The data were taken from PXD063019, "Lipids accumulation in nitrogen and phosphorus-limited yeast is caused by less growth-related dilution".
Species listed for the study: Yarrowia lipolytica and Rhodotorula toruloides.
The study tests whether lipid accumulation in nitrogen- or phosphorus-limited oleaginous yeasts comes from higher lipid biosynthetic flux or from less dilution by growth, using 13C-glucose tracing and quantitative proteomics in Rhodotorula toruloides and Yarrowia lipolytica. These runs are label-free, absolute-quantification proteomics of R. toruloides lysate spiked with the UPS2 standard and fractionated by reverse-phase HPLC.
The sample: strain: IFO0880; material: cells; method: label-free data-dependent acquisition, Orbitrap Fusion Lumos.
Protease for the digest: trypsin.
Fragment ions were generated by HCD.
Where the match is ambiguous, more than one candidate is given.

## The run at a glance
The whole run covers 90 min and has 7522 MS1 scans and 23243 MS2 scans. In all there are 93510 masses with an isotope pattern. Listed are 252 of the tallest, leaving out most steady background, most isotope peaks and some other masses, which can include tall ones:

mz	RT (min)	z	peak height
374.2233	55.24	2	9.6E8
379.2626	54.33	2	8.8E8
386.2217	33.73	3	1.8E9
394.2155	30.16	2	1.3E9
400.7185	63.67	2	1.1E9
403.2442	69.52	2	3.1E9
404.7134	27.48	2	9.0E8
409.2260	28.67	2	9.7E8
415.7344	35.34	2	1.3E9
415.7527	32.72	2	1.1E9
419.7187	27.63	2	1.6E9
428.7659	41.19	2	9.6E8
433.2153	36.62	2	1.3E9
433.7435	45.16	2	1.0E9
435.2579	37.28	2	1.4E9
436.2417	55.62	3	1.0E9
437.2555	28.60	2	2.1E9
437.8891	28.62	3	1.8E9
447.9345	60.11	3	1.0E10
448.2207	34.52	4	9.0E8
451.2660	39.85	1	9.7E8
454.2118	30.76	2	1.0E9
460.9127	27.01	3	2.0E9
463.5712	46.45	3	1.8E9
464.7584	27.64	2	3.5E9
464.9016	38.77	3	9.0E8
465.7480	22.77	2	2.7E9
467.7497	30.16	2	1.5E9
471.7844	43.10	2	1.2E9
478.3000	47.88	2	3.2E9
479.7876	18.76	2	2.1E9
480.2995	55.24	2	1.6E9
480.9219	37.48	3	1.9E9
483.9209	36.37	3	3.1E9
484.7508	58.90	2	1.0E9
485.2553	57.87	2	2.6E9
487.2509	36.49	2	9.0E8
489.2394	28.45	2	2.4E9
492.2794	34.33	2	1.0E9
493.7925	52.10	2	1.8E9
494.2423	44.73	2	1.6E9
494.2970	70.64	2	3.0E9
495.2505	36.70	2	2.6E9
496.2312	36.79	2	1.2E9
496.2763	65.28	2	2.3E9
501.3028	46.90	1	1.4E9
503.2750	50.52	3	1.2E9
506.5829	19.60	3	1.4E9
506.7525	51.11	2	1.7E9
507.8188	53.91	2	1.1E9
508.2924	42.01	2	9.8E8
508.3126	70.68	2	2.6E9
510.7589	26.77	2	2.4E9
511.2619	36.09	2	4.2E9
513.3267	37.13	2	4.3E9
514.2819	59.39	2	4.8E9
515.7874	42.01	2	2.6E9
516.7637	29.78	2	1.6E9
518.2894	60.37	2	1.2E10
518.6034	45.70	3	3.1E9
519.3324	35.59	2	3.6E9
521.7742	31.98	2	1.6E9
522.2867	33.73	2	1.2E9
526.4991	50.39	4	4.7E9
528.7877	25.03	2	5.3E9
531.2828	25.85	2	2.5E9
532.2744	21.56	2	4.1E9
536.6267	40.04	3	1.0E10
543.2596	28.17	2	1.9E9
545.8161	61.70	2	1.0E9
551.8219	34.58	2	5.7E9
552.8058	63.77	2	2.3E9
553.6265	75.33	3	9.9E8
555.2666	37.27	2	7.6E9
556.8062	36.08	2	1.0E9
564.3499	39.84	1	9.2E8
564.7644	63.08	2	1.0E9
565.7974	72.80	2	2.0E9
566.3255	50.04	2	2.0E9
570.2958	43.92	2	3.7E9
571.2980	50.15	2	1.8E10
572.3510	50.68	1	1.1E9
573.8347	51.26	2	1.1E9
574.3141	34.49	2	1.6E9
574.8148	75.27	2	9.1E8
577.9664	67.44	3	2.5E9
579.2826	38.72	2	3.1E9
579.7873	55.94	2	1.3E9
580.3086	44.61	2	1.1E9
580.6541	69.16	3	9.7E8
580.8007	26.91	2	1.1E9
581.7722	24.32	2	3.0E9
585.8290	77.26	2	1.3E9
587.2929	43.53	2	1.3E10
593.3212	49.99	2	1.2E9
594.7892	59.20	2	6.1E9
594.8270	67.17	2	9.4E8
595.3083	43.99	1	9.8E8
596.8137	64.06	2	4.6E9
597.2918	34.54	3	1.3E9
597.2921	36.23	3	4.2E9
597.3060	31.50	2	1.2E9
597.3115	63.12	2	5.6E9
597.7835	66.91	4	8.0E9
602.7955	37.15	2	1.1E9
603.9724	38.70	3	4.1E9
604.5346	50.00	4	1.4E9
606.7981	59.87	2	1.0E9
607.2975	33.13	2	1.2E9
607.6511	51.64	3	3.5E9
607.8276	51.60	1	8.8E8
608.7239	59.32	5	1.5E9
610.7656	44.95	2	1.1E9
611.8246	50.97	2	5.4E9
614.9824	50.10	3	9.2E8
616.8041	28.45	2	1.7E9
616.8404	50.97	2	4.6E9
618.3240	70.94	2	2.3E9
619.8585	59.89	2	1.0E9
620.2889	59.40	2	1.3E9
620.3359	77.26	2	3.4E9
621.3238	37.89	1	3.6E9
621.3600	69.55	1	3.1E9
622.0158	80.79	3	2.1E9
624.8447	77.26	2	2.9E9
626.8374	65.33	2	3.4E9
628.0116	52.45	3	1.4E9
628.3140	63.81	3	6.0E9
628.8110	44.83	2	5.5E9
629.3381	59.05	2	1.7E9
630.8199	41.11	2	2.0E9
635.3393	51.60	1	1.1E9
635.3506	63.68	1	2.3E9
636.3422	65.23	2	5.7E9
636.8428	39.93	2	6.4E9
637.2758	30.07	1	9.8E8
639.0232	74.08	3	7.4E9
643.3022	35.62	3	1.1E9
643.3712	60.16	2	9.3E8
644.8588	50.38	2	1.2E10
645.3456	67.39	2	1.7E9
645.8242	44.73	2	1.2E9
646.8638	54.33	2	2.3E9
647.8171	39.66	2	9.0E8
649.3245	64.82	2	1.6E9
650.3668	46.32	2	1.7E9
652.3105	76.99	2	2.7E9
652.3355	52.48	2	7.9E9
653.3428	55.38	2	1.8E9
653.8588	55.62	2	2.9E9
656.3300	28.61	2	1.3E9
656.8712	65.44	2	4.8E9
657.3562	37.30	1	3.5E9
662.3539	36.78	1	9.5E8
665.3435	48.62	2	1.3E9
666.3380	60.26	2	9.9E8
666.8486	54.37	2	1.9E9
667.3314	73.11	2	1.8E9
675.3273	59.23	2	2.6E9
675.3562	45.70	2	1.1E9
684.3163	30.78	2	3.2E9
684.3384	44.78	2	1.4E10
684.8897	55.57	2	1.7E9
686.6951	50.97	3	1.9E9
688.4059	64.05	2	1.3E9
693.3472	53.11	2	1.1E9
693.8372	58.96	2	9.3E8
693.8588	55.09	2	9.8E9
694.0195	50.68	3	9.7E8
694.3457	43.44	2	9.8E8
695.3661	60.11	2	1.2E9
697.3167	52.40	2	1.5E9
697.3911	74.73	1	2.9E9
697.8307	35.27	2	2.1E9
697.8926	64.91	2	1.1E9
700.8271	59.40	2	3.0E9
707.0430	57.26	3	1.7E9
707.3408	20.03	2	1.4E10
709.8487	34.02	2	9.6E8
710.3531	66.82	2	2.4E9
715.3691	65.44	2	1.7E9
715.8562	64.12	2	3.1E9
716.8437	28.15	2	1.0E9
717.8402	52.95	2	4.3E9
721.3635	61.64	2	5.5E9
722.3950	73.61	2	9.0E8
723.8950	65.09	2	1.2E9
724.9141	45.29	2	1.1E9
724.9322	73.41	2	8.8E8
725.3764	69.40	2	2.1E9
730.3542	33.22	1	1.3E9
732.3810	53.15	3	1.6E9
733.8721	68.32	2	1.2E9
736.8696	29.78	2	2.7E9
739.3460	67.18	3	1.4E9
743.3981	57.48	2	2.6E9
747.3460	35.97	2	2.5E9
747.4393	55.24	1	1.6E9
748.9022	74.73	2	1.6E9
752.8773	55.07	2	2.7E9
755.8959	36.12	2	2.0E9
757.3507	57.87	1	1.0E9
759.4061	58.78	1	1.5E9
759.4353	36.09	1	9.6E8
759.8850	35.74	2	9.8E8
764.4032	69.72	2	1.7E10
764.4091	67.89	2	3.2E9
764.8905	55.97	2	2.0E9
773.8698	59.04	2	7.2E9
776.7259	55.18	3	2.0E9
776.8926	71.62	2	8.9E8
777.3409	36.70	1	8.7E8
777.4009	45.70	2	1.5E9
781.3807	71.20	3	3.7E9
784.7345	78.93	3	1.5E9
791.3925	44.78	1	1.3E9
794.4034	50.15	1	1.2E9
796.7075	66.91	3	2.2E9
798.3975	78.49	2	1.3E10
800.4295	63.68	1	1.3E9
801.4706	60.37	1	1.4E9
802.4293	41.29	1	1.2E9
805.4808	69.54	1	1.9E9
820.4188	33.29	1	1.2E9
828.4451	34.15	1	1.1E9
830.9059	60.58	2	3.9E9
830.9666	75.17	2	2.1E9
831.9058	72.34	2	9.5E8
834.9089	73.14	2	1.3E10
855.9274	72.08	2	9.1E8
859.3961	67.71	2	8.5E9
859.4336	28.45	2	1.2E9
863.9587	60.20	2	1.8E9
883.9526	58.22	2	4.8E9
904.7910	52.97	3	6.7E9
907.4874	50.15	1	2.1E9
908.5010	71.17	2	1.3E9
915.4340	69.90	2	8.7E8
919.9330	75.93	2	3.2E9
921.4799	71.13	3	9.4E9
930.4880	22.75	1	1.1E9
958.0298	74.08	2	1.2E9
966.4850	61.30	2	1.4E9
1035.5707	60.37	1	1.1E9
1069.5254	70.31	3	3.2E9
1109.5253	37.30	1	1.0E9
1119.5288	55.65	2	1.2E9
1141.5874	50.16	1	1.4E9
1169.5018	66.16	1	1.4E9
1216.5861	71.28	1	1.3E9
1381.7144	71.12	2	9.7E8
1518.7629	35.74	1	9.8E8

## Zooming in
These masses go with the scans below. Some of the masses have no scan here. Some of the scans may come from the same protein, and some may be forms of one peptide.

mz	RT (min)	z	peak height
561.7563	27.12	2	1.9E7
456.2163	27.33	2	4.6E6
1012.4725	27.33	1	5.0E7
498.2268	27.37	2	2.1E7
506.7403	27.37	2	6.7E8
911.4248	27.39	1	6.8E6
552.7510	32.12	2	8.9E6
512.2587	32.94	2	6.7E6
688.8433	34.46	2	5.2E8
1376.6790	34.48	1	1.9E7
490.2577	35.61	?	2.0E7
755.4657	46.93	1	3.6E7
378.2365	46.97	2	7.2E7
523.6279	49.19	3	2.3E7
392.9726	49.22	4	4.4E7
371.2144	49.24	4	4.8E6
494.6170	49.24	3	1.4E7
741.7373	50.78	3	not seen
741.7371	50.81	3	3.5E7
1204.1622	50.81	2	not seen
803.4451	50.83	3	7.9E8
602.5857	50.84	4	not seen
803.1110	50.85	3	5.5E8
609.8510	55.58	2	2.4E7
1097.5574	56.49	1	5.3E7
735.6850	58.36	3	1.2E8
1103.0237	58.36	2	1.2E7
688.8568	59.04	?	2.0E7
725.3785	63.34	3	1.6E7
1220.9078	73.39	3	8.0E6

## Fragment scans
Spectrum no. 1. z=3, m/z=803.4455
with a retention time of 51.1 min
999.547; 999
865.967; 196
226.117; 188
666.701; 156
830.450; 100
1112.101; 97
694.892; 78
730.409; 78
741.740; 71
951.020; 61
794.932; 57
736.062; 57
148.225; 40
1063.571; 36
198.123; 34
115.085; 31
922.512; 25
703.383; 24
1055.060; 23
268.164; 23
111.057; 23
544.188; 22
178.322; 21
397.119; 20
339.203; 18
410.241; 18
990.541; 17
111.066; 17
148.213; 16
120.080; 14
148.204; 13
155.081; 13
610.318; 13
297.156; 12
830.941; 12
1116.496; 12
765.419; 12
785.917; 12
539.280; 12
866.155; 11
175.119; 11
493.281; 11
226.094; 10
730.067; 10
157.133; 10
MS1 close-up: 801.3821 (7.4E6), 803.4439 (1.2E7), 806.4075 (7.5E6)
Fragment annotation:
m/z 175.12: y1 +R
m/z 694.89: y14 2+
m/z 730.41: y15 2+ +A
m/z 794.93: y16 2+ +E
m/z 830.45: y17 2+ +A
m/z 865.97: y18 2+ +A
m/z 922.51: y19 2+ +I
m/z 951.02: y20 2+ +G
m/z 999.55: y21 2+ +P
m/z 1063.57: y22 2+ +Q
m/z 1112.10: y23 2+ +P
m/z 741.74: y23 3+
m/z 765.42: y24 3+ +A
m/z 410.24: b4
m/z 990.54: y21-H2O 2+
m/z 1055.06: y22-NH3 2+
m/z 157.13: a2
m/z 155.08: internal PG
m/z 198.12: internal PQ-CO
m/z 226.12: internal PQ
m/z 268.16: internal PGI
m/z 297.16: internal APQ
m/z 339.20: internal PGIA
m/z 539.28: internal PGIAAE
Best match: LAPQPGIAAEAPQPTAAAAPVPGRR isolated at M+1
Certainty: 0.90
Protein: BY PROTMAP: gi|342320513|gb|EGU12453.1| Voltage-gated potassium channel beta-2 subunit [Rhodotorula glutinis ATCC 204091] (FGENESH: predicted gene_7.172, A0A0K3CL50)

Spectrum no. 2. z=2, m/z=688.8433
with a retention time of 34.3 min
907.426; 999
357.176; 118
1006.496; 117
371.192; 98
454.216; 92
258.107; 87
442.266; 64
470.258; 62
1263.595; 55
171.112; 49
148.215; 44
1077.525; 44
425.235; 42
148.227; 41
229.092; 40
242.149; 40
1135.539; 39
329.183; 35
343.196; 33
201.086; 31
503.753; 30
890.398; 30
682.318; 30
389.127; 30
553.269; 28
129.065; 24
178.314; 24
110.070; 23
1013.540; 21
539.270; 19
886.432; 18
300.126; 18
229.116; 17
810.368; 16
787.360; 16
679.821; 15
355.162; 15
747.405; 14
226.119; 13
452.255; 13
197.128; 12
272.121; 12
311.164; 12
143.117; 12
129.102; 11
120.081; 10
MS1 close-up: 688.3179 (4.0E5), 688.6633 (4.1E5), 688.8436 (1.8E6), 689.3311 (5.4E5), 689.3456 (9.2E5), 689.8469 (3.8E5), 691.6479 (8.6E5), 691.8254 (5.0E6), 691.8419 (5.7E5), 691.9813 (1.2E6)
Fragment annotation:
m/z 553.27: y4
m/z 682.32: y5 +E
m/z 810.37: y6 +Q
m/z 907.43: y7 +P
m/z 454.22: y7 2+
m/z 1006.50: y8 +V
m/z 503.75: y8 2+
m/z 1135.54: y9 +E
m/z 1263.60: y11 +GA
m/z 171.11: b2 +IG
m/z 242.15: b3 +A
m/z 371.19: b4 +E
m/z 470.26: b5 +V
m/z 890.40: y7-NH3
m/z 452.26: b5-H2O
m/z 143.12: a2
m/z 343.20: a4
m/z 442.27: a5
m/z 129.07: internal GA
m/z 197.13: internal VP
m/z 201.09: internal AE
m/z 226.12: internal PQ
m/z 229.12: internal EV
m/z 258.11: internal QE
m/z 355.16: internal PQE
m/z 357.18: internal GAEV
Best match: IGAEVPQEQYSR
Certainty: 0.99
Protein: BY PROTMAP: gi|342320513|gb|EGU12453.1| Voltage-gated potassium channel beta-2 subunit [Rhodotorula glutinis ATCC 204091] (FGENESH: predicted gene_7.172, A0A0K3CL50)

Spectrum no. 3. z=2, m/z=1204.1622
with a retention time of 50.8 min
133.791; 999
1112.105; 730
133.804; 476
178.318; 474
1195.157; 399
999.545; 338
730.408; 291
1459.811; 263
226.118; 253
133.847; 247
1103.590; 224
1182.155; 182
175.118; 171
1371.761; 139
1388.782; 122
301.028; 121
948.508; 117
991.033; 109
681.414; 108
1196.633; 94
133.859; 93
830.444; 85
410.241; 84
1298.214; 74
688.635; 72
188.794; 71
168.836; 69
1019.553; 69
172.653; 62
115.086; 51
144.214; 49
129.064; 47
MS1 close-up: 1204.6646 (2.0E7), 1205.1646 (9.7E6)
Fragment annotation:
m/z 175.12: y1 +R
m/z 681.41: y6
m/z 1388.78: y14
m/z 1459.81: y15 +A
m/z 730.41: y15 2+
m/z 830.44: y17 2+ +AE
m/z 999.55: y21 2+
m/z 1112.11: y23 2+ +PQ
m/z 410.24: b4
m/z 948.51: b10
m/z 1019.55: b11 +A
m/z 1371.76: y14-NH3
m/z 991.03: y21-NH3 2+
m/z 1103.59: y23-NH3 2+
m/z 1195.16: precursor-H2O 2+
m/z 226.12: internal PQ
Best match: LAPQPGIAAEAPQPTAAAAPVPGRR
Certainty: 0.90
Protein: BY PROTMAP: gi|342320513|gb|EGU12453.1| Voltage-gated potassium channel beta-2 subunit [Rhodotorula glutinis ATCC 204091] (FGENESH: predicted gene_7.172, A0A0K3CL50)

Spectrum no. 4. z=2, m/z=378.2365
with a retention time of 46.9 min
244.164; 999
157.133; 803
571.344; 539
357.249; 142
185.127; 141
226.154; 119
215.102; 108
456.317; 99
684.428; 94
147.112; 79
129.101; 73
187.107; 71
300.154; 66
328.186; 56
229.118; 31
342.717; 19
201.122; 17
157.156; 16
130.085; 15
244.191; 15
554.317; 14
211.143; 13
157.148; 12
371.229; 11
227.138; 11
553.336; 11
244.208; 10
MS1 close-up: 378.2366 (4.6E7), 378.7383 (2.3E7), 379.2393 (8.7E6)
Fragment annotation:
m/z 147.11: y1 +K
m/z 244.16: y2 +P
m/z 357.25: y3 +L
m/z 456.32: y4 +V
m/z 571.34: y5 +D
m/z 684.43: y6 +L
m/z 342.72: y6 2+
m/z 185.13: b2 +AL
m/z 300.15: b3 +D
m/z 129.10: y1-H2O
m/z 130.09: y1-NH3
m/z 226.15: y2-H2O
m/z 227.14: y2-NH3
m/z 553.34: y5-H2O
m/z 554.32: y5-NH3
m/z 157.13: a2
m/z 187.11: internal DV-CO
m/z 201.12: internal LD-CO
m/z 211.14: internal LP
m/z 215.10: internal DV
m/z 229.12: internal LD
m/z 328.19: internal LDV
Best match: ALDVLPK
Certainty: 0.99
Protein: BY PROTMAP: gi|342320513|gb|EGU12453.1| Voltage-gated potassium channel beta-2 subunit [Rhodotorula glutinis ATCC 204091] (FGENESH: predicted gene_7.172, A0A0K3CL50)

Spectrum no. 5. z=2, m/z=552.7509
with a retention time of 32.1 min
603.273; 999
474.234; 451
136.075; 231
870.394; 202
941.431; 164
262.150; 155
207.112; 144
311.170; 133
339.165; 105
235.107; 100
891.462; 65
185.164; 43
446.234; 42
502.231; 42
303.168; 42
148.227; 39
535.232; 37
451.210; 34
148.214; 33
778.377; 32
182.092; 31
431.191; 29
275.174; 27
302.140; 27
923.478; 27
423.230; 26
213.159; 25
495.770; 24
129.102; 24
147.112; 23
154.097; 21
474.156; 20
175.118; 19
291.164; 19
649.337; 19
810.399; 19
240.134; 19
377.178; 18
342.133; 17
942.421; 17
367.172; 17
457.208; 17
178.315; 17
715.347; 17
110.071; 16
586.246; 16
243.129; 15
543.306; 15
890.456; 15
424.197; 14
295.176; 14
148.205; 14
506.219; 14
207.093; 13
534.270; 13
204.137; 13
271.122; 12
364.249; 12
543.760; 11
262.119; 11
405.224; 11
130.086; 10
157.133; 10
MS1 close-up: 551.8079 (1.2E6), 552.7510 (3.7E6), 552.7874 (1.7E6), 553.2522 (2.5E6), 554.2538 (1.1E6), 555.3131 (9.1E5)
Fragment annotation:
m/z 175.12: y1 +R
m/z 262.15: y2 +S
m/z 377.18: y3 +D
m/z 506.22: y4 +E
m/z 603.27: y5 +P
m/z 302.14: y5 2+
m/z 870.39: y8 +N(-nh3)GI
m/z 941.43: y9 +A
m/z 235.11: b2 +YA
m/z 502.23: b5 +N(-nh3)GI
m/z 586.25: y5-NH3
m/z 207.11: a2
m/z 474.23: a5
m/z 339.17: internal AN(-nh3)GI
m/z 136.08: Imm-Y
Best match: YAN(-nh3)GIPEDSR
Certainty: 0.70
Protein: BY PROTMAP: gi|342320513|gb|EGU12453.1| Voltage-gated potassium channel beta-2 subunit [Rhodotorula glutinis ATCC 204091] (FGENESH: predicted gene_7.172, A0A0K3CL50), if the peptide is right

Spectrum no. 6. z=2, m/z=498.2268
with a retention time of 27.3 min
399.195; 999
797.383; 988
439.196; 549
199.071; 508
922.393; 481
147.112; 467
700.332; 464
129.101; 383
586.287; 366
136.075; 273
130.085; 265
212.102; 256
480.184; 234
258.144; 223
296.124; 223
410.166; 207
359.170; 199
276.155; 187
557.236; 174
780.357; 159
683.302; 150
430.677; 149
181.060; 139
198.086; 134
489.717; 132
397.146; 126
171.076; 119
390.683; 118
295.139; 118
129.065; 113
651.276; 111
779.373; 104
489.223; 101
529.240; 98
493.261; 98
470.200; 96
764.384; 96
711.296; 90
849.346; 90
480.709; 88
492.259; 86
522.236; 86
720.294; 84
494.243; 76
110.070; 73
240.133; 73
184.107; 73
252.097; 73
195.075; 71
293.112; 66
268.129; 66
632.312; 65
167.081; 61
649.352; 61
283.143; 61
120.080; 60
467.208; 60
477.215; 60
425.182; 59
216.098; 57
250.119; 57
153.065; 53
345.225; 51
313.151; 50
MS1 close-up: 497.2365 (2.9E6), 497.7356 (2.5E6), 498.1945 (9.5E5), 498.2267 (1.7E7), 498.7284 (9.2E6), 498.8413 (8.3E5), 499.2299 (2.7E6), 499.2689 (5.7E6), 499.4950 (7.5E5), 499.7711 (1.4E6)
Fragment annotation:
m/z 147.11: y1 +K
m/z 276.16: y2 +E
m/z 586.29: y4 +FY
m/z 700.33: y5 +N
m/z 797.38: y6 +P
m/z 399.20: y6 2+
m/z 199.07: b2 +TN(-nh3)
m/z 296.12: b3 +P
m/z 410.17: b4 +N
m/z 557.24: b5 +F
m/z 720.29: b6 +Y
m/z 849.35: b7 +E
m/z 129.10: y1-H2O
m/z 130.09: y1-NH3
m/z 258.14: y2-H2O
m/z 683.30: y5-NH3
m/z 779.37: y6-H2O
m/z 780.36: y6-NH3
m/z 390.68: y6-NH3 2+
m/z 181.06: b2-H2O
m/z 171.08: a2
m/z 268.13: a3
m/z 529.24: a5
m/z 489.22: precursor-H2O 2+
m/z 489.72: precursor-NH3 2+
m/z 167.08: internal N(-nh3)P-CO
m/z 184.11: internal PN-CO
m/z 195.08: internal N(-nh3)P
m/z 212.10: internal PN
m/z 293.11: internal YE
m/z 359.17: internal PNF
m/z 425.18: internal NFY
m/z 522.24: internal PNFY
m/z 651.28: internal PNFYE
m/z 120.08: Imm-F
m/z 136.08: Imm-Y
Best match: TN(-nh3)PNFYEK
Certainty: 0.75
Protein: BY PROTMAP: gi|342320513|gb|EGU12453.1| Voltage-gated potassium channel beta-2 subunit [Rhodotorula glutinis ATCC 204091] (FGENESH: predicted gene_7.172, A0A0K3CL50), if the peptide is right

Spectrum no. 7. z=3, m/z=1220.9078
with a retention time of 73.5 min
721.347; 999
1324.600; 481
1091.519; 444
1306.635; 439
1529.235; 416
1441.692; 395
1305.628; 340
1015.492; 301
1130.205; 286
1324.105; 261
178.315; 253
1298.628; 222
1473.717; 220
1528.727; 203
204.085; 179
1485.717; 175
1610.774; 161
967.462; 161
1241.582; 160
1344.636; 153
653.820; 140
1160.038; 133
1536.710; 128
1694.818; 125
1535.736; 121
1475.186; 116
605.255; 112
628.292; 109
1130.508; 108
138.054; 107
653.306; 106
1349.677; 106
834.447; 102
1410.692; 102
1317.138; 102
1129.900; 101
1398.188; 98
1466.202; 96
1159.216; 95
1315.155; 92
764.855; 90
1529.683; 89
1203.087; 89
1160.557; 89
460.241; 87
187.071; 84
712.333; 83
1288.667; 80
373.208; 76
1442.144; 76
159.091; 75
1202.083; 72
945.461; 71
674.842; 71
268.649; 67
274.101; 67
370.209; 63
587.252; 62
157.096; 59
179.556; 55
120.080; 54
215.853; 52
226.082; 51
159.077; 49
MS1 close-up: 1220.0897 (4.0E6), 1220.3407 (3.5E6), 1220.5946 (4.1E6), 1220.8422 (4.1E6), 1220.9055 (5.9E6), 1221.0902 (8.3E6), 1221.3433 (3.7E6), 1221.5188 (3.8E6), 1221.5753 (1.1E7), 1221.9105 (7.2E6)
Fragment annotation:
m/z 1015.49: y9
m/z 1344.64: y12 +PMT
m/z 1441.69: y13 +P
m/z 721.35: y13 2+
m/z 1528.73: y14 +S
m/z 764.86: y14 2+
m/z 1091.52: y21 2+
m/z 1160.04: y22 2+ +H
m/z 1241.58: y23 2+ +Y
m/z 1398.19: y26 2+ +SII
m/z 187.07: b2 +DA
m/z 274.10: b3 +S
m/z 605.26: b6 +PAY
m/z 653.31: y6-NH3
m/z 712.33: y13-H2O 2+
m/z 587.25: b6-H2O
m/z 1324.60: b13-H2O
m/z 159.08: a2
m/z 120.08: Imm-F
Best match: DASPAYSSSSIIYHPPGSPFASPPMTPTFSPSHSR
Certainty: 0.90
Protein: FGENESH: predicted gene_17.89 protein (FGENESH: predicted gene_17.89, A0A0K3CS82)

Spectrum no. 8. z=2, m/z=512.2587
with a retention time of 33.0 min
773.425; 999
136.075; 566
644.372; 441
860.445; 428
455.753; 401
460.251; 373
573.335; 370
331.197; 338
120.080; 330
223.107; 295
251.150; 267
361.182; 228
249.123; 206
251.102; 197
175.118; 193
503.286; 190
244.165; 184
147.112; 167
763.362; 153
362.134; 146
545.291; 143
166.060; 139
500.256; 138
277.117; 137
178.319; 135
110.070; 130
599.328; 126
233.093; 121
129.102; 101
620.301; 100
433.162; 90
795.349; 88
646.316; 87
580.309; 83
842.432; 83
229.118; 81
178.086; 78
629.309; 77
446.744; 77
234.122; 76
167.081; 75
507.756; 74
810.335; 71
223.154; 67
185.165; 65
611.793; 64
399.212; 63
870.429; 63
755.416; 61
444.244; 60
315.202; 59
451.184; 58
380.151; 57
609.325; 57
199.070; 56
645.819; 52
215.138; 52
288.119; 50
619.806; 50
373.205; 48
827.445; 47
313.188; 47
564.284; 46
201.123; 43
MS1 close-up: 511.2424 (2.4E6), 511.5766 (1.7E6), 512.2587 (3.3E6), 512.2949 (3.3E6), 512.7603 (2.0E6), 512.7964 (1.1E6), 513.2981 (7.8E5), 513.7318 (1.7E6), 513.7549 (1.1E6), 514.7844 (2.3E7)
Fragment annotation:
m/z 175.12: y1 +R
m/z 361.18: y3 +AD
m/z 460.25: y4 +V
m/z 573.34: y5 +L
m/z 644.37: y6 +A
m/z 773.43: y7 +E
m/z 860.45: y8 +S
m/z 251.10: b2 +YS
m/z 380.15: b3 +E
m/z 451.18: b4 +A
m/z 842.43: y8-H2O
m/z 233.09: b2-H2O
m/z 362.13: b3-H2O
m/z 223.11: a2
m/z 288.12: internal SEA
m/z 136.08: Imm-Y
Best match: YSEALVADR
Certainty: 0.99
Protein: BY PROTMAP: gi|342320513|gb|EGU12453.1| Voltage-gated potassium channel beta-2 subunit [Rhodotorula glutinis ATCC 204091] (FGENESH: predicted gene_7.172, A0A0K3CL50)

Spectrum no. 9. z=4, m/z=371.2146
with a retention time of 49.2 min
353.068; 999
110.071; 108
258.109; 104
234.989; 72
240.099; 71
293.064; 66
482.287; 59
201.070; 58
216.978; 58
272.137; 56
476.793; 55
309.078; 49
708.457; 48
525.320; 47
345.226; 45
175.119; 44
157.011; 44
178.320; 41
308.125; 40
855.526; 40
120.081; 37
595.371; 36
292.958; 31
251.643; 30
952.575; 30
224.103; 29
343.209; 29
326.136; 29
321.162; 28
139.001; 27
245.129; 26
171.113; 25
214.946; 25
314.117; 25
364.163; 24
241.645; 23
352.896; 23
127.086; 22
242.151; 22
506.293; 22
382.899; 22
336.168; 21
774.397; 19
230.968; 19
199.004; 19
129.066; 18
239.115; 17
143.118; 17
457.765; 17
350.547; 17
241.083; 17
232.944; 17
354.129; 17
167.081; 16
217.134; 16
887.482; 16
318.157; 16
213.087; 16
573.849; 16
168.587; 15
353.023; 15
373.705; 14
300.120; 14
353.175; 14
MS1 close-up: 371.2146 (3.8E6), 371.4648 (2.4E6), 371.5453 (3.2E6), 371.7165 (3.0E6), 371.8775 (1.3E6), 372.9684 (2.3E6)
Fragment annotation:
m/z 175.12: y1 +R
m/z 345.23: y3 +AV
m/z 482.29: y4 +H
m/z 241.65: y4 2+
m/z 595.37: y5 +L
m/z 708.46: y6 +L
m/z 855.53: y7 +F
m/z 952.58: y8 +P
m/z 476.79: y8 2+
m/z 525.32: y9 2+ +P
m/z 350.55: y9 3+
m/z 573.85: y10 2+ +P
m/z 382.90: y10 3+
m/z 336.17: b3 +PTH
m/z 168.59: b3 2+
m/z 774.40: b7
m/z 887.48: b8 +L
m/z 318.16: b3-H2O
m/z 171.11: a2
m/z 110.07: Imm-H
m/z 120.08: Imm-F
Best match: PTHPPPFLLHAVR
Certainty: 0.99
Protein: Mitochondrial K+-H+ exchange-related-domain containing protein (FGENESH: predicted gene_15.108, A0A0K3CUL2)

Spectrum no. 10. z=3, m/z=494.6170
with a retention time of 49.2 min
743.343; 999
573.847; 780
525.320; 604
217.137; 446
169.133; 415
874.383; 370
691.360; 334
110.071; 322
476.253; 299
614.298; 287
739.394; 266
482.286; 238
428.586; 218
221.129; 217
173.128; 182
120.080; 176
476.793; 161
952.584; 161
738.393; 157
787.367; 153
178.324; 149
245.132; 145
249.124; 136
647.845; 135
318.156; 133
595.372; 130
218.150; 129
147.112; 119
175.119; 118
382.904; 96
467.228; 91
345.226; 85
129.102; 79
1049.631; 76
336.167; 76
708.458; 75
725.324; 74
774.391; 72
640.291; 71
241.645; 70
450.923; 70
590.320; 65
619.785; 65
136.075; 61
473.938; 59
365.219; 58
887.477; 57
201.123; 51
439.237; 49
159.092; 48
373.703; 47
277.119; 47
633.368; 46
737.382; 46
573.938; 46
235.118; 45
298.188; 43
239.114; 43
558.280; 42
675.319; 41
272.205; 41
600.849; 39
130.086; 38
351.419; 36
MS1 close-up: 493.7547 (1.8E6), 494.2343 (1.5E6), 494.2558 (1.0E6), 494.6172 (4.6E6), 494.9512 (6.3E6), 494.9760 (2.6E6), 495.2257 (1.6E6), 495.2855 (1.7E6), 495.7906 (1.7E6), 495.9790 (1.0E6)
The same neutral mass as scan 9, in a different charge state and at about the same time. Recurring here: that scan's y4, y4 2+, y5, y6, y8, y8 2+, y9 2+ and y10 2+.
Fragment annotation:
m/z 175.12: y1 +R
m/z 345.23: y3 +AV
m/z 482.29: y4 +H
m/z 241.65: y4 2+
m/z 595.37: y5 +L
m/z 298.19: y5 2+
m/z 708.46: y6 +L
m/z 952.58: y8 +PF
m/z 476.79: y8 2+
m/z 1049.63: y9 +P
m/z 525.32: y9 2+
m/z 573.85: y10 2+ +P
m/z 428.59: y11 3+ +H
m/z 336.17: b3 +PTH
m/z 774.39: b7
m/z 887.48: b8 +L
m/z 318.16: b3-H2O
m/z 439.24: internal PPPF
m/z 110.07: Imm-H
m/z 120.08: Imm-F
Best match: PTHPPPFLLHAVR
Certainty: 0.99
Protein: Mitochondrial K+-H+ exchange-related-domain containing protein (FGENESH: predicted gene_15.108, A0A0K3CUL2)

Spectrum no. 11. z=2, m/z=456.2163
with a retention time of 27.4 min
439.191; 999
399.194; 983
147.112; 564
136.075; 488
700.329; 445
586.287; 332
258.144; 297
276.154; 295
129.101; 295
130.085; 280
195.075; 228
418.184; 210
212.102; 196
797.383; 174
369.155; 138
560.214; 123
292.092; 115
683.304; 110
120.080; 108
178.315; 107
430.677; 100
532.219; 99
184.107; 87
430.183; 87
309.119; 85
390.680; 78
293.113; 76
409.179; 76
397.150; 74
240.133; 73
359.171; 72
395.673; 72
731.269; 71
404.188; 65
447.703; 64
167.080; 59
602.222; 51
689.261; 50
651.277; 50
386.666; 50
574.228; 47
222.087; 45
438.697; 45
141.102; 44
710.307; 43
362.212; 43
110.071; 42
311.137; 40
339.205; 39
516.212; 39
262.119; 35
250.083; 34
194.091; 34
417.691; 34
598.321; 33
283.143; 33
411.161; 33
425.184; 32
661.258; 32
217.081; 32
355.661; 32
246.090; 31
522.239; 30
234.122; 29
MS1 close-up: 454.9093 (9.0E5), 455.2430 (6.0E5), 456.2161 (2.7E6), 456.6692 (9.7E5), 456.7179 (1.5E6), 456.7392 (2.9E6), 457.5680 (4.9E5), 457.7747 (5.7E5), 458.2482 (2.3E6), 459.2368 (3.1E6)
Fragment annotation:
m/z 147.11: y1 +K
m/z 276.15: y2 +E
m/z 586.29: y4 +FY
m/z 700.33: y5 +N
m/z 797.38: y6 +P
m/z 399.19: y6 2+
m/z 212.10: b2 +NP
m/z 129.10: y1-H2O
m/z 130.09: y1-NH3
m/z 258.14: y2-H2O
m/z 683.30: y5-NH3
m/z 390.68: y6-NH3 2+
m/z 194.09: b2-H2O
m/z 195.08: b2-NH3
m/z 309.12: b3-NH3
m/z 184.11: a2
m/z 447.70: precursor-NH3 2+
m/z 234.12: internal NF-CO
m/z 262.12: internal NF
m/z 283.14: internal FY-CO
m/z 293.11: internal YE
m/z 311.14: internal FY
m/z 359.17: internal PNF
m/z 425.18: internal NFY
m/z 651.28: internal PNFYE
m/z 120.08: Imm-F
m/z 136.08: Imm-Y
Best match: NPNFYEK
Certainty: 0.99
Protein: BY PROTMAP: gi|342320513|gb|EGU12453.1| Voltage-gated potassium channel beta-2 subunit [Rhodotorula glutinis ATCC 204091] (FGENESH: predicted gene_7.172, A0A0K3CL50)

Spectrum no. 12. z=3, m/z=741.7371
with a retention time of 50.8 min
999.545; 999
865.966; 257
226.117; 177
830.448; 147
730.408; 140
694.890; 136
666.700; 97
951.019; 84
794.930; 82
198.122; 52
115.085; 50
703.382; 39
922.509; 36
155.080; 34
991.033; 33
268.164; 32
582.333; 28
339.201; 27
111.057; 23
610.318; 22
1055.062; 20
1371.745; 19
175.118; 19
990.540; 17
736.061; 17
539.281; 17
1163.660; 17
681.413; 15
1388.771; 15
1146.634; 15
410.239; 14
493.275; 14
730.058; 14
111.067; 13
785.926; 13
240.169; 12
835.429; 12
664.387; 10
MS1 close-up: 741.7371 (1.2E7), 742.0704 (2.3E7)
Compared with scan 3, this peptide measures about 184.12 Da lighter. Shared peaks include scan 3's y1, y6, y14, y15 2+, y17 2+ and y21 2+. Moved by the same mass: that scan's b4 to 226.12 (b2 here), b11 to 835.43 (b9 here).
Fragment annotation:
m/z 175.12: y1 +R
m/z 681.41: y6
m/z 1163.66: y12
m/z 582.33: y12 2+
m/z 1388.77: y14 +PQ
m/z 694.89: y14 2+
m/z 730.41: y15 2+ +A
m/z 794.93: y16 2+ +E
m/z 830.45: y17 2+ +A
m/z 865.97: y18 2+ +A
m/z 922.51: y19 2+ +I
m/z 951.02: y20 2+ +G
m/z 999.55: y21 2+ +P
m/z 666.70: y21 3+
m/z 226.12: b2 +PQ
m/z 493.28: b5 +PGI
m/z 835.43: b9
m/z 664.39: y6-NH3
m/z 1146.63: y12-NH3
m/z 1371.75: y14-NH3
m/z 785.93: y16-H2O 2+
m/z 990.54: y21-H2O 2+
m/z 991.03: y21-NH3 2+
m/z 1055.06: y22-NH3 2+
m/z 198.12: a2
m/z 736.06: precursor-NH3 3+
m/z 155.08: internal PG
m/z 268.16: internal PGI
m/z 339.20: internal PGIA
m/z 410.24: internal PGIAA
m/z 539.28: internal PGIAAE
Best match: PQPGIAAEAPQPTAAAAPVPGRR
Certainty: 0.99
Protein: BY PROTMAP: gi|342320513|gb|EGU12453.1| Voltage-gated potassium channel beta-2 subunit [Rhodotorula glutinis ATCC 204091] (FGENESH: predicted gene_7.172, A0A0K3CL50)

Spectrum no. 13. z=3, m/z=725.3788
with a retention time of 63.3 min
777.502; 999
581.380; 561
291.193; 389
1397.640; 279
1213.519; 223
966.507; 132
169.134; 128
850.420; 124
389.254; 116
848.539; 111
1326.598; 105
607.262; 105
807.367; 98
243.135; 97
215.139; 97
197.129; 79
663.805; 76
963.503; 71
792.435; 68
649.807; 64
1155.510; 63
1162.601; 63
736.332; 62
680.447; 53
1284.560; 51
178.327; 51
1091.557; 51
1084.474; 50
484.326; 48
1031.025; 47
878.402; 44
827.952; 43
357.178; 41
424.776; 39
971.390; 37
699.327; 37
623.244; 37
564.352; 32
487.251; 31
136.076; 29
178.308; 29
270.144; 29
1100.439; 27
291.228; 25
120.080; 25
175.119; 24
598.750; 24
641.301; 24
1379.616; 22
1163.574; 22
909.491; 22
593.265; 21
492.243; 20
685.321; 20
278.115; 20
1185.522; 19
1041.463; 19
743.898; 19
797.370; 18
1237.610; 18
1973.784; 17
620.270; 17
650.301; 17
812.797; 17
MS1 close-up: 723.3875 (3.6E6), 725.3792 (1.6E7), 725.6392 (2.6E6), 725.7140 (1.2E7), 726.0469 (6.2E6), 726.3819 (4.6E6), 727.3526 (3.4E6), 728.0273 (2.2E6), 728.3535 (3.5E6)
Fragment annotation:
m/z 175.12: y1 +R
m/z 484.33: y4 +PLV
m/z 581.38: y5 +P
m/z 291.19: y5 2+
m/z 680.45: y6 +V
m/z 777.50: y7 +P
m/z 389.25: y7 2+
m/z 848.54: y8 +A
m/z 424.78: y8 2+
m/z 792.44: y15 2+
m/z 827.95: y16 2+ +A
m/z 909.49: y17 2+ +Y
m/z 966.51: y18 2+ +N
m/z 1031.03: y19 2+ +E
m/z 243.14: b2 +IE
m/z 357.18: b3 +N
m/z 1084.47: b10
m/z 1213.52: b11 +E
m/z 607.26: b11 2+
m/z 1326.60: b12 +L
m/z 663.81: b12 2+
m/z 1397.64: b13 +A
m/z 699.33: b13 2+
m/z 564.35: y5-NH3
m/z 598.75: b11-NH3 2+
m/z 1379.62: b13-H2O
m/z 215.14: a2
m/z 1185.52: a11
m/z 169.13: internal PV-CO
m/z 197.13: internal PV
m/z 278.12: internal NY
m/z 623.24: internal PHSDGE
m/z 136.08: Imm-Y
Best match: IENYAPHSDGELAPVPPLVR
Certainty: 0.99
Protein: RING-type E3 ubiquitin transferase (FGENESH: predicted gene_1.767, A0A0K3CCL2)

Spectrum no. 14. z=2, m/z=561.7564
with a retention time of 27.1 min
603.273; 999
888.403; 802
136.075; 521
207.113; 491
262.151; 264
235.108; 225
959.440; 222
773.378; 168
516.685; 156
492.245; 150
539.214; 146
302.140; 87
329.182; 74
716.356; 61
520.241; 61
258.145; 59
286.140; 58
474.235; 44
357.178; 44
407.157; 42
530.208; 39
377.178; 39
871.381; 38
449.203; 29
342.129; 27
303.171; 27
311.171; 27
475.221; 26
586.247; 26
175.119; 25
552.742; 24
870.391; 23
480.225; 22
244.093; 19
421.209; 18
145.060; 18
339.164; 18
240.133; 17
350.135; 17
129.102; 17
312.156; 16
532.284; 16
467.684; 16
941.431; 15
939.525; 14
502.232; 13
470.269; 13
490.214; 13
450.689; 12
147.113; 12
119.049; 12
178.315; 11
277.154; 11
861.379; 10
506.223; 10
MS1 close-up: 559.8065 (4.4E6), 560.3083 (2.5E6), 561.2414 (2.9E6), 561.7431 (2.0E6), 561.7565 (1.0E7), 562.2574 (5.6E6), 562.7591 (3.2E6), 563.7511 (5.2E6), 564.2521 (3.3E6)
Fragment annotation:
m/z 175.12: y1 +R
m/z 262.15: y2 +S
m/z 377.18: y3 +D
m/z 506.22: y4 +E
m/z 603.27: y5 +P
m/z 302.14: y5 2+
m/z 716.36: y6 +I
m/z 773.38: y7 +G
m/z 888.40: y8 +N(deam)
m/z 959.44: y9 +A
m/z 480.23: y9 2+
m/z 235.11: b2 +YA
m/z 350.14: b3 +N(deam)
m/z 407.16: b4 +G
m/z 520.24: b5 +I
m/z 586.25: y5-NH3
m/z 870.39: y8-H2O
m/z 871.38: y8-NH3
m/z 941.43: y9-H2O
m/z 502.23: b5-H2O
m/z 207.11: a2
m/z 492.25: a5
m/z 244.09: internal AN(deam)G
m/z 286.14: internal N(deam)GI
m/z 342.13: internal PED
m/z 357.18: internal AN(deam)GI
m/z 136.08: Imm-Y
Best match: YAN(deam)GIPEDSR
Certainty: 0.99
Protein: BY PROTMAP: gi|342320513|gb|EGU12453.1| Voltage-gated potassium channel beta-2 subunit [Rhodotorula glutinis ATCC 204091] (FGENESH: predicted gene_7.172, A0A0K3CL50)

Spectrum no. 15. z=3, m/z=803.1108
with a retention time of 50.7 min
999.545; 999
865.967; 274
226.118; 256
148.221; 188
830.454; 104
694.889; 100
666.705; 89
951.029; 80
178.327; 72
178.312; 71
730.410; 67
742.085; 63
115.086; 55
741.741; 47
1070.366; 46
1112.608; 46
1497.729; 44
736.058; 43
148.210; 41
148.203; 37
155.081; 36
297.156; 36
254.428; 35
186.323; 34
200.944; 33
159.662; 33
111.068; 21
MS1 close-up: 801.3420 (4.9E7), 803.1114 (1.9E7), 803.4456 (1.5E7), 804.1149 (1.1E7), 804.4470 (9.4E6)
Same neutral mass as scan 3, in a different charge state and at about the same time. The peaks in common include scan 3's y15 2+, y17 2+ and y21 2+.
Fragment annotation:
m/z 694.89: y14 2+
m/z 730.41: y15 2+ +A
m/z 830.45: y17 2+ +AE
m/z 865.97: y18 2+ +A
m/z 951.03: y20 2+ +GI
m/z 999.55: y21 2+ +P
m/z 741.74: y23 3+ +PQ
m/z 155.08: internal PG
m/z 226.12: internal PQ
m/z 297.16: internal APQ
Best match: LAPQPGIAAEAPQPTAAAAPVPGRR
Certainty: 0.90
Protein: BY PROTMAP: gi|342320513|gb|EGU12453.1| Voltage-gated potassium channel beta-2 subunit [Rhodotorula glutinis ATCC 204091] (FGENESH: predicted gene_7.172, A0A0K3CL50)

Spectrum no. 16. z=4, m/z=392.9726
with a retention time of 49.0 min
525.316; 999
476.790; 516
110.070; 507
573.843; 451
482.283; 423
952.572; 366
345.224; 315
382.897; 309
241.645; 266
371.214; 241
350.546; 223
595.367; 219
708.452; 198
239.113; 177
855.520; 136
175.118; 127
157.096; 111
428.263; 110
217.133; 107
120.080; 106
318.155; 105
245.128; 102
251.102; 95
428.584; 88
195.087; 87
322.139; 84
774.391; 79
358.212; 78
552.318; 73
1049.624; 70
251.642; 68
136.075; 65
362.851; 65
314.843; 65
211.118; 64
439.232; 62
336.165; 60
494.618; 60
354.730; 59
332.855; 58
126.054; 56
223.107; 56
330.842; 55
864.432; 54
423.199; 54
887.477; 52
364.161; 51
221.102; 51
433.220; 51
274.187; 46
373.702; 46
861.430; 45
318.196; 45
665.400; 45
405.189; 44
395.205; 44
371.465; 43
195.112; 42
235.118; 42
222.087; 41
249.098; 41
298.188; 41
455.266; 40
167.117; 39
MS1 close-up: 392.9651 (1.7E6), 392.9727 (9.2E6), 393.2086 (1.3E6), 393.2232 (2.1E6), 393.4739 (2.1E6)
Against scan 9, the neutral mass is about 87.03 Da heavier. The two peak together, so the shorter may have broken off the longer in the ion source. Recurring here: scan 9's y6, y7, y8, y8 2+, y9 2+, y9 3+, y10 2+ and y10 3+. Shifted by that mass: scan 9's b3 to 423.20 (b4 here), b7 to 861.43 (b8 here).
Fragment annotation:
m/z 175.12: y1 +R
m/z 274.19: y2 +V
m/z 345.22: y3 +A
m/z 482.28: y4 +H
m/z 241.65: y4 2+
m/z 595.37: y5 +L
m/z 298.19: y5 2+
m/z 708.45: y6 +L
m/z 354.73: y6 2+
m/z 855.52: y7 +F
m/z 428.26: y7 2+
m/z 952.57: y8 +P
m/z 476.79: y8 2+
m/z 318.20: y8 3+
m/z 1049.62: y9 +P
m/z 525.32: y9 2+
m/z 350.55: y9 3+
m/z 573.84: y10 2+ +P
m/z 382.90: y10 3+
m/z 428.58: y11 3+ +H
m/z 494.62: y13 3+ +PT
m/z 371.21: y13 4+
m/z 423.20: b4
m/z 861.43: b8
m/z 405.19: b4-H2O
m/z 157.10: a2
m/z 395.21: a4
m/z 167.12: internal PP-CO
m/z 195.11: internal PP
m/z 211.12: internal TH-CO
m/z 217.13: internal PF-CO
m/z 221.10: internal TH-H2O
m/z 235.12: internal HP
m/z 239.11: internal TH
m/z 245.13: internal PF
m/z 318.16: internal PTH-H2O
m/z 336.17: internal PTH
m/z 358.21: internal PFL
m/z 433.22: internal PTHP
m/z 439.23: internal PPPF
m/z 455.27: internal PPFL
m/z 552.32: internal PPPFL
m/z 665.40: internal PPPFLL
m/z 110.07: Imm-H
m/z 120.08: Imm-F
m/z 371.47: y13 4+ isotope
Best match: SPTHPPPFLLHAVR
Certainty: 0.99
Protein: Mitochondrial K+-H+ exchange-related-domain containing protein (FGENESH: predicted gene_15.108, A0A0K3CUL2)

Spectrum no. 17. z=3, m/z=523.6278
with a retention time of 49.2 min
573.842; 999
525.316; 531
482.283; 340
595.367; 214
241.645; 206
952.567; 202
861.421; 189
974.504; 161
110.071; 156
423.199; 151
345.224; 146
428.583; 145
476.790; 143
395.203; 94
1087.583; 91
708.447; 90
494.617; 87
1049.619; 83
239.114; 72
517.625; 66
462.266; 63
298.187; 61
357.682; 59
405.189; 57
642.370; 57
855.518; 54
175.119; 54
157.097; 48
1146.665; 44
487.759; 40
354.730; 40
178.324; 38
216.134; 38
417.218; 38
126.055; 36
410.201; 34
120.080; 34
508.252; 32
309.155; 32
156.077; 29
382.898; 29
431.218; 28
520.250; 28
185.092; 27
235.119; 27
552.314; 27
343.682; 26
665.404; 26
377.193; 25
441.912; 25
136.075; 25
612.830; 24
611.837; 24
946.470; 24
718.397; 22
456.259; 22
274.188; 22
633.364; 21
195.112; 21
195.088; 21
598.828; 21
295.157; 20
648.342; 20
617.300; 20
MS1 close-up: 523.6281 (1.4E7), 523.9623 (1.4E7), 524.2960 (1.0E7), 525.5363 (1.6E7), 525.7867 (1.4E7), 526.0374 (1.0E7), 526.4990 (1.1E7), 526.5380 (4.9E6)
Same neutral mass as scan 16, at another charge and at about the same time. Shared peaks include scan 16's y7, y8, y8 2+, y9, y9 2+, y10 2+, y11 3+ and y13 3+.
Fragment annotation:
m/z 175.12: y1 +R
m/z 274.19: y2 +V
m/z 345.22: y3 +A
m/z 482.28: y4 +H
m/z 241.65: y4 2+
m/z 595.37: y5 +L
m/z 298.19: y5 2+
m/z 708.45: y6 +L
m/z 354.73: y6 2+
m/z 855.52: y7 +F
m/z 952.57: y8 +P
m/z 476.79: y8 2+
m/z 1049.62: y9 +P
m/z 525.32: y9 2+
m/z 1146.67: y10 +P
m/z 573.84: y10 2+
m/z 642.37: y11 2+ +H
m/z 428.58: y11 3+
m/z 462.27: y12 3+ +T
m/z 494.62: y13 3+ +P
m/z 185.09: b2 +SP
m/z 423.20: b4 +TH
m/z 520.25: b5 +P
m/z 617.30: b6 +P
m/z 309.16: b6 2+
m/z 357.68: b7 2+ +P
m/z 861.42: b8 +F
m/z 431.22: b8 2+
m/z 974.50: b9 +L
m/z 487.76: b9 2+
m/z 1087.58: b10 +L
m/z 612.83: b11 2+ +H
m/z 648.34: b12 2+ +A
m/z 405.19: b4-H2O
m/z 157.10: a2
m/z 395.20: a4
m/z 517.63: precursor-H2O 3+
m/z 195.11: internal PP
m/z 235.12: internal HP
m/z 239.11: internal TH
m/z 552.31: internal PPPFL
m/z 665.40: internal PPPFLL
m/z 110.07: Imm-H
m/z 120.08: Imm-F
Best match: SPTHPPPFLLHAVR
Certainty: 0.98
Protein: Mitochondrial K+-H+ exchange-related-domain containing protein (FGENESH: predicted gene_15.108, A0A0K3CUL2)

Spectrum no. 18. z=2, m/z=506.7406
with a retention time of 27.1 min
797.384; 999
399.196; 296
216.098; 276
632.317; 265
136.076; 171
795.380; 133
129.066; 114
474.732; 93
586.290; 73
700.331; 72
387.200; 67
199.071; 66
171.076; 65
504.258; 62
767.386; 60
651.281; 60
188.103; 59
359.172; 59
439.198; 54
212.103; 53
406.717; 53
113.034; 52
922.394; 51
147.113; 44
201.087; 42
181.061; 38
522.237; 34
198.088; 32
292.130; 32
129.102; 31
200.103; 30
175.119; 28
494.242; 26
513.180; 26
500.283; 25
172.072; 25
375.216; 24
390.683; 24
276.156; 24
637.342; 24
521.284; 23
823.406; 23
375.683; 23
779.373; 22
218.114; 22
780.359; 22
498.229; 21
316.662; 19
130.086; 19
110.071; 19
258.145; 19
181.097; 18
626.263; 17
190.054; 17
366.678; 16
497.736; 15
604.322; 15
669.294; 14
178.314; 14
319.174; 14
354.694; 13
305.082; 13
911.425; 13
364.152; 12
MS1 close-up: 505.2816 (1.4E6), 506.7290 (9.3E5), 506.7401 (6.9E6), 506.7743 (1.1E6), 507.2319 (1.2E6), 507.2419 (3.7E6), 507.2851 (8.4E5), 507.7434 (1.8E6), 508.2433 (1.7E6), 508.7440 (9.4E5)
Relative to scan 11, the neutral mass is about 101.05 Da heavier. The two peak together, so the shorter may have broken off the longer in the ion source. Shared peaks include that scan's y1, y2, y4, y5, y6 and y6 2+.
Fragment annotation:
m/z 147.11: y1 +K
m/z 276.16: y2 +E
m/z 586.29: y4 +FY
m/z 700.33: y5 +N
m/z 797.38: y6 +P
m/z 399.20: y6 2+
m/z 911.43: y7 +N
m/z 216.10: b2 +TN
m/z 129.10: y1-H2O
m/z 130.09: y1-NH3
m/z 258.15: y2-H2O
m/z 779.37: y6-H2O
m/z 780.36: y6-NH3
m/z 390.68: y6-NH3 2+
m/z 198.09: b2-H2O
m/z 199.07: b2-NH3
m/z 188.10: a2
m/z 497.74: precursor-H2O 2+
m/z 498.23: precursor-NH3 2+
m/z 212.10: internal NP
m/z 359.17: internal PNF
m/z 522.24: internal PNFY
m/z 651.28: internal PNFYE
m/z 136.08: Imm-Y
Best match: TNPNFYEK
Certainty: 0.95
Protein: BY PROTMAP: gi|342320513|gb|EGU12453.1| Voltage-gated potassium channel beta-2 subunit [Rhodotorula glutinis ATCC 204091] (FGENESH: predicted gene_7.172, A0A0K3CL50)

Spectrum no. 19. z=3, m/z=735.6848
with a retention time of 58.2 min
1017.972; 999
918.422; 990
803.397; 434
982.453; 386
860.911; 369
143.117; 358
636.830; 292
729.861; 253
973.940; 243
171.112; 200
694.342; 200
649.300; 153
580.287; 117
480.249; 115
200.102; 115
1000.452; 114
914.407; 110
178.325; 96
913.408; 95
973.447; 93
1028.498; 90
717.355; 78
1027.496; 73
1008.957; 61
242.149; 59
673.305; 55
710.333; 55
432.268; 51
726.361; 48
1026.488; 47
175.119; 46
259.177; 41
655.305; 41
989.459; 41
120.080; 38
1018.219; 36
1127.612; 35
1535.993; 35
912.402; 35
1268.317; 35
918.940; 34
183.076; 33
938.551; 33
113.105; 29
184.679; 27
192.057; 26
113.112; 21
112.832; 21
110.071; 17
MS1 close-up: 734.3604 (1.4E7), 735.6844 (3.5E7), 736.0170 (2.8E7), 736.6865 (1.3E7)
Fragment annotation:
m/z 175.12: y1 +R
m/z 432.27: y3 +TR
m/z 480.25: y8 2+
m/z 580.29: y10 2+ +AE
m/z 636.83: y11 2+ +L
m/z 694.34: y12 2+ +D
m/z 729.86: y13 2+ +A
m/z 803.40: y14 2+ +F
m/z 860.91: y15 2+ +D
m/z 918.42: y16 2+ +D
m/z 982.45: y17 2+ +Q
m/z 655.31: y17 3+
m/z 1017.97: y18 2+ +A
m/z 171.11: b2 +AV
m/z 242.15: b3 +A
m/z 973.45: y17-H2O 2+
m/z 973.94: y17-NH3 2+
m/z 1008.96: y18-H2O 2+
m/z 143.12: a2
m/z 200.10: internal AQ
m/z 120.08: Imm-F
Best match: AVAQDDFADLAEPVSEDTRR
Certainty: 0.99
Protein: BY PROTMAP: gi|342320513|gb|EGU12453.1| Voltage-gated potassium channel beta-2 subunit [Rhodotorula glutinis ATCC 204091] (FGENESH: predicted gene_7.172, A0A0K3CL50)

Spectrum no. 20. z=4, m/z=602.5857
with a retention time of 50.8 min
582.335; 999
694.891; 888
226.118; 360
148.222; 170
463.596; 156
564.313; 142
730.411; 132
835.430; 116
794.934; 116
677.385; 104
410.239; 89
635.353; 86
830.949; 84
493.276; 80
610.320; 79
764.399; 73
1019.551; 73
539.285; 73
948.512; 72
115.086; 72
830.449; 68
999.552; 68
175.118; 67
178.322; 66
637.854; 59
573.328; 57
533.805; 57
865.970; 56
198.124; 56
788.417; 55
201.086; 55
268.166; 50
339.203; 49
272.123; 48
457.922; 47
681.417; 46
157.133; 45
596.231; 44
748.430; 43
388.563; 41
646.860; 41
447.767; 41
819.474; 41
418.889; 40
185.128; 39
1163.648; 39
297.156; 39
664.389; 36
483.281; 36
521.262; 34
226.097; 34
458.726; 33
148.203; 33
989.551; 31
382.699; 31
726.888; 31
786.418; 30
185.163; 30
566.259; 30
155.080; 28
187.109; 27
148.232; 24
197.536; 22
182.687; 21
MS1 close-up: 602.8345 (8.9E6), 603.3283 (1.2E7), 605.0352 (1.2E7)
Same neutral mass as scan 15, at another charge and at about the same time. Shared peaks include scan 15's y14 2+, y15 2+, y17 2+, y18 2+ and y21 2+.
Fragment annotation:
m/z 175.12: y1 +R
m/z 681.42: y6
m/z 447.77: y9 2+ +AAA
m/z 483.28: y10 2+ +A
m/z 533.81: y11 2+ +T
m/z 1163.65: y12 +P
m/z 582.34: y12 2+
m/z 388.56: y12 3+
m/z 694.89: y14 2+ +PQ
m/z 463.60: y14 3+
m/z 730.41: y15 2+ +A
m/z 794.93: y16 2+ +E
m/z 830.45: y17 2+ +A
m/z 865.97: y18 2+ +A
m/z 999.55: y21 2+ +PGI
m/z 185.13: b2 +LA
m/z 410.24: b4 +PQ
m/z 564.31: b6 +PG
m/z 677.39: b7 +I
m/z 748.43: b8 +A
m/z 819.47: b9 +A
m/z 948.51: b10 +E
m/z 1019.55: b11 +A
m/z 664.39: y6-NH3
m/z 573.33: y12-H2O 2+
m/z 637.85: y13-NH3 2+
m/z 786.42: y16-NH3 2+
m/z 157.13: a2
m/z 155.08: internal PG
m/z 198.12: internal PQ-CO
m/z 201.09: internal AE
m/z 226.12: internal PQ
m/z 268.17: internal PGI
m/z 272.12: internal AAE
m/z 297.16: internal APQ
m/z 339.20: internal PGIA
m/z 493.28: internal PQPGI
m/z 539.29: internal PGIAAE
m/z 830.95: y17 2+ isotope
Best match: LAPQPGIAAEAPQPTAAAAPVPGRR
Certainty: 0.99
Protein: BY PROTMAP: gi|342320513|gb|EGU12453.1| Voltage-gated potassium channel beta-2 subunit [Rhodotorula glutinis ATCC 204091] (FGENESH: predicted gene_7.172, A0A0K3CL50)

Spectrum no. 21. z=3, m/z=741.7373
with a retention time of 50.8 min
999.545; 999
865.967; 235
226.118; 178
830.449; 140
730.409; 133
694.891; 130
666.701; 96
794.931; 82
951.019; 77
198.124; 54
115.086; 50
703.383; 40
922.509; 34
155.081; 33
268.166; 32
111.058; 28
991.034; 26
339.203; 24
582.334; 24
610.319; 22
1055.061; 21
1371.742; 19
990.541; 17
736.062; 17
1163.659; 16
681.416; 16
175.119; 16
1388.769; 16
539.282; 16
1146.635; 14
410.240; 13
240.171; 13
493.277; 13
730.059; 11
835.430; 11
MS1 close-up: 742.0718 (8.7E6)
Same precursor as scan 12 and at about the same time. Shared peaks include that scan's y15 2+, y16 2+, y17 2+, y18 2+, y19 2+, y20 2+, y21 2+ and y21 3+.
Fragment annotation:
m/z 175.12: y1 +R
m/z 681.42: y6
m/z 1163.66: y12
m/z 582.33: y12 2+
m/z 1388.77: y14 +PQ
m/z 694.89: y14 2+
m/z 730.41: y15 2+ +A
m/z 794.93: y16 2+ +E
m/z 830.45: y17 2+ +A
m/z 865.97: y18 2+ +A
m/z 922.51: y19 2+ +I
m/z 951.02: y20 2+ +G
m/z 999.55: y21 2+ +P
m/z 666.70: y21 3+
m/z 226.12: b2 +PQ
m/z 493.28: b5 +PGI
m/z 835.43: b9
m/z 1146.64: y12-NH3
m/z 1371.74: y14-NH3
m/z 990.54: y21-H2O 2+
m/z 991.03: y21-NH3 2+
m/z 1055.06: y22-NH3 2+
m/z 198.12: a2
m/z 736.06: precursor-NH3 3+
m/z 155.08: internal PG
m/z 268.17: internal PGI
m/z 339.20: internal PGIA
m/z 410.24: internal PGIAA
m/z 539.28: internal PGIAAE
Best match: PQPGIAAEAPQPTAAAAPVPGRR
Certainty: 0.99
Protein: BY PROTMAP: gi|342320513|gb|EGU12453.1| Voltage-gated potassium channel beta-2 subunit [Rhodotorula glutinis ATCC 204091] (FGENESH: predicted gene_7.172, A0A0K3CL50)

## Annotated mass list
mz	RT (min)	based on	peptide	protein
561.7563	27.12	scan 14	YAN(deam)GIPEDSR	BY PROTMAP: gi|342320513|gb|EGU12453.1| Voltage-gated potassium channel beta-2 subunit [Rhodotorula glutinis ATCC 204091] (A0A0K3CL50)
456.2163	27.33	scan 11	NPNFYEK	BY PROTMAP: gi|342320513|gb|EGU12453.1| Voltage-gated potassium channel beta-2 subunit [Rhodotorula glutinis ATCC 204091] (A0A0K3CL50)
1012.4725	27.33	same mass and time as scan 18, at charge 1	TNPNFYEK	BY PROTMAP: gi|342320513|gb|EGU12453.1| Voltage-gated potassium channel beta-2 subunit [Rhodotorula glutinis ATCC 204091] (A0A0K3CL50)
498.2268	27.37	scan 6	TN(-nh3)PNFYEK (uncertain)	BY PROTMAP: gi|342320513|gb|EGU12453.1| Voltage-gated potassium channel beta-2 subunit [Rhodotorula glutinis ATCC 204091] (A0A0K3CL50), if the peptide is right
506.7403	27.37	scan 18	TNPNFYEK	BY PROTMAP: gi|342320513|gb|EGU12453.1| Voltage-gated potassium channel beta-2 subunit [Rhodotorula glutinis ATCC 204091] (A0A0K3CL50)
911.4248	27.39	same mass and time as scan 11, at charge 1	NPNFYEK	BY PROTMAP: gi|342320513|gb|EGU12453.1| Voltage-gated potassium channel beta-2 subunit [Rhodotorula glutinis ATCC 204091] (A0A0K3CL50)
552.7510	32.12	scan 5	YAN(-nh3)GIPEDSR (uncertain)	BY PROTMAP: gi|342320513|gb|EGU12453.1| Voltage-gated potassium channel beta-2 subunit [Rhodotorula glutinis ATCC 204091] (A0A0K3CL50), if the peptide is right
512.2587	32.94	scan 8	YSEALVADR	BY PROTMAP: gi|342320513|gb|EGU12453.1| Voltage-gated potassium channel beta-2 subunit [Rhodotorula glutinis ATCC 204091] (A0A0K3CL50)
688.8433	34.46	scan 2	IGAEVPQEQYSR	BY PROTMAP: gi|342320513|gb|EGU12453.1| Voltage-gated potassium channel beta-2 subunit [Rhodotorula glutinis ATCC 204091] (A0A0K3CL50)
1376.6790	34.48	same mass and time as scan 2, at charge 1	IGAEVPQEQYSR	BY PROTMAP: gi|342320513|gb|EGU12453.1| Voltage-gated potassium channel beta-2 subunit [Rhodotorula glutinis ATCC 204091] (A0A0K3CL50)
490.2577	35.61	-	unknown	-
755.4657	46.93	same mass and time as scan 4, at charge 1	ALDVLPK	BY PROTMAP: gi|342320513|gb|EGU12453.1| Voltage-gated potassium channel beta-2 subunit [Rhodotorula glutinis ATCC 204091] (A0A0K3CL50)
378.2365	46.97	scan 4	ALDVLPK	BY PROTMAP: gi|342320513|gb|EGU12453.1| Voltage-gated potassium channel beta-2 subunit [Rhodotorula glutinis ATCC 204091] (A0A0K3CL50)
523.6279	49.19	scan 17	SPTHPPPFLLHAVR	Mitochondrial K+-H+ exchange-related-domain containing protein (A0A0K3CUL2)
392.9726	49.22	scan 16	SPTHPPPFLLHAVR	Mitochondrial K+-H+ exchange-related-domain containing protein (A0A0K3CUL2)
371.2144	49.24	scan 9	PTHPPPFLLHAVR	Mitochondrial K+-H+ exchange-related-domain containing protein (A0A0K3CUL2)
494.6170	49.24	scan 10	PTHPPPFLLHAVR	Mitochondrial K+-H+ exchange-related-domain containing protein (A0A0K3CUL2)
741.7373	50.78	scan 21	PQPGIAAEAPQPTAAAAPVPGRR	BY PROTMAP: gi|342320513|gb|EGU12453.1| Voltage-gated potassium channel beta-2 subunit [Rhodotorula glutinis ATCC 204091] (A0A0K3CL50)
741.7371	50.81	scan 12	PQPGIAAEAPQPTAAAAPVPGRR	BY PROTMAP: gi|342320513|gb|EGU12453.1| Voltage-gated potassium channel beta-2 subunit [Rhodotorula glutinis ATCC 204091] (A0A0K3CL50)
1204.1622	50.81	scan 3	LAPQPGIAAEAPQPTAAAAPVPGRR	BY PROTMAP: gi|342320513|gb|EGU12453.1| Voltage-gated potassium channel beta-2 subunit [Rhodotorula glutinis ATCC 204091] (A0A0K3CL50)
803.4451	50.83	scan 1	LAPQPGIAAEAPQPTAAAAPVPGRR isolated at M+1	BY PROTMAP: gi|342320513|gb|EGU12453.1| Voltage-gated potassium channel beta-2 subunit [Rhodotorula glutinis ATCC 204091] (A0A0K3CL50)
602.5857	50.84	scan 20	LAPQPGIAAEAPQPTAAAAPVPGRR	BY PROTMAP: gi|342320513|gb|EGU12453.1| Voltage-gated potassium channel beta-2 subunit [Rhodotorula glutinis ATCC 204091] (A0A0K3CL50)
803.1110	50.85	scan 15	LAPQPGIAAEAPQPTAAAAPVPGRR	BY PROTMAP: gi|342320513|gb|EGU12453.1| Voltage-gated potassium channel beta-2 subunit [Rhodotorula glutinis ATCC 204091] (A0A0K3CL50)
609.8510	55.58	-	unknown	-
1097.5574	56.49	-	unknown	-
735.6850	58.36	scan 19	AVAQDDFADLAEPVSEDTRR	BY PROTMAP: gi|342320513|gb|EGU12453.1| Voltage-gated potassium channel beta-2 subunit [Rhodotorula glutinis ATCC 204091] (A0A0K3CL50)
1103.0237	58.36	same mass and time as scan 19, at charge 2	AVAQDDFADLAEPVSEDTRR	BY PROTMAP: gi|342320513|gb|EGU12453.1| Voltage-gated potassium channel beta-2 subunit [Rhodotorula glutinis ATCC 204091] (A0A0K3CL50)
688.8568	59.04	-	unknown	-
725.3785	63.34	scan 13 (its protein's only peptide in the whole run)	IENYAPHSDGELAPVPPLVR	RING-type E3 ubiquitin transferase (A0A0K3CCL2) (rests on one peptide)
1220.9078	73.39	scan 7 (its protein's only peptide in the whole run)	DASPAYSSSSIIYHPPGSPFASPPMTPTFSPSHSR	FGENESH: predicted gene_17.89 protein (A0A0K3CS82) (rests on one peptide)

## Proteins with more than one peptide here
- Scans 1, 2, 3, 4, 8, 11, 12, 14, 15, 18, 19, 20 and 21: 9 peptides of BY PROTMAP: gi|342320513|gb|EGU12453.1| Voltage-gated potassium channel beta-2 subunit [Rhodotorula glutinis ATCC 204091] (FGENESH: predicted gene_7.172, A0A0K3CL50). These scans cover residues 58-77, 88-121, 153-164, 332-341, 344-351 and 415-421 of its 447 residues. Scans 5 and 6 may belong here too.
- Scans 9, 10, 16 and 17: 2 peptides of Mitochondrial K+-H+ exchange-related-domain containing protein (FGENESH: predicted gene_15.108, A0A0K3CUL2). These scans cover residues 21-34 of its 290 residues.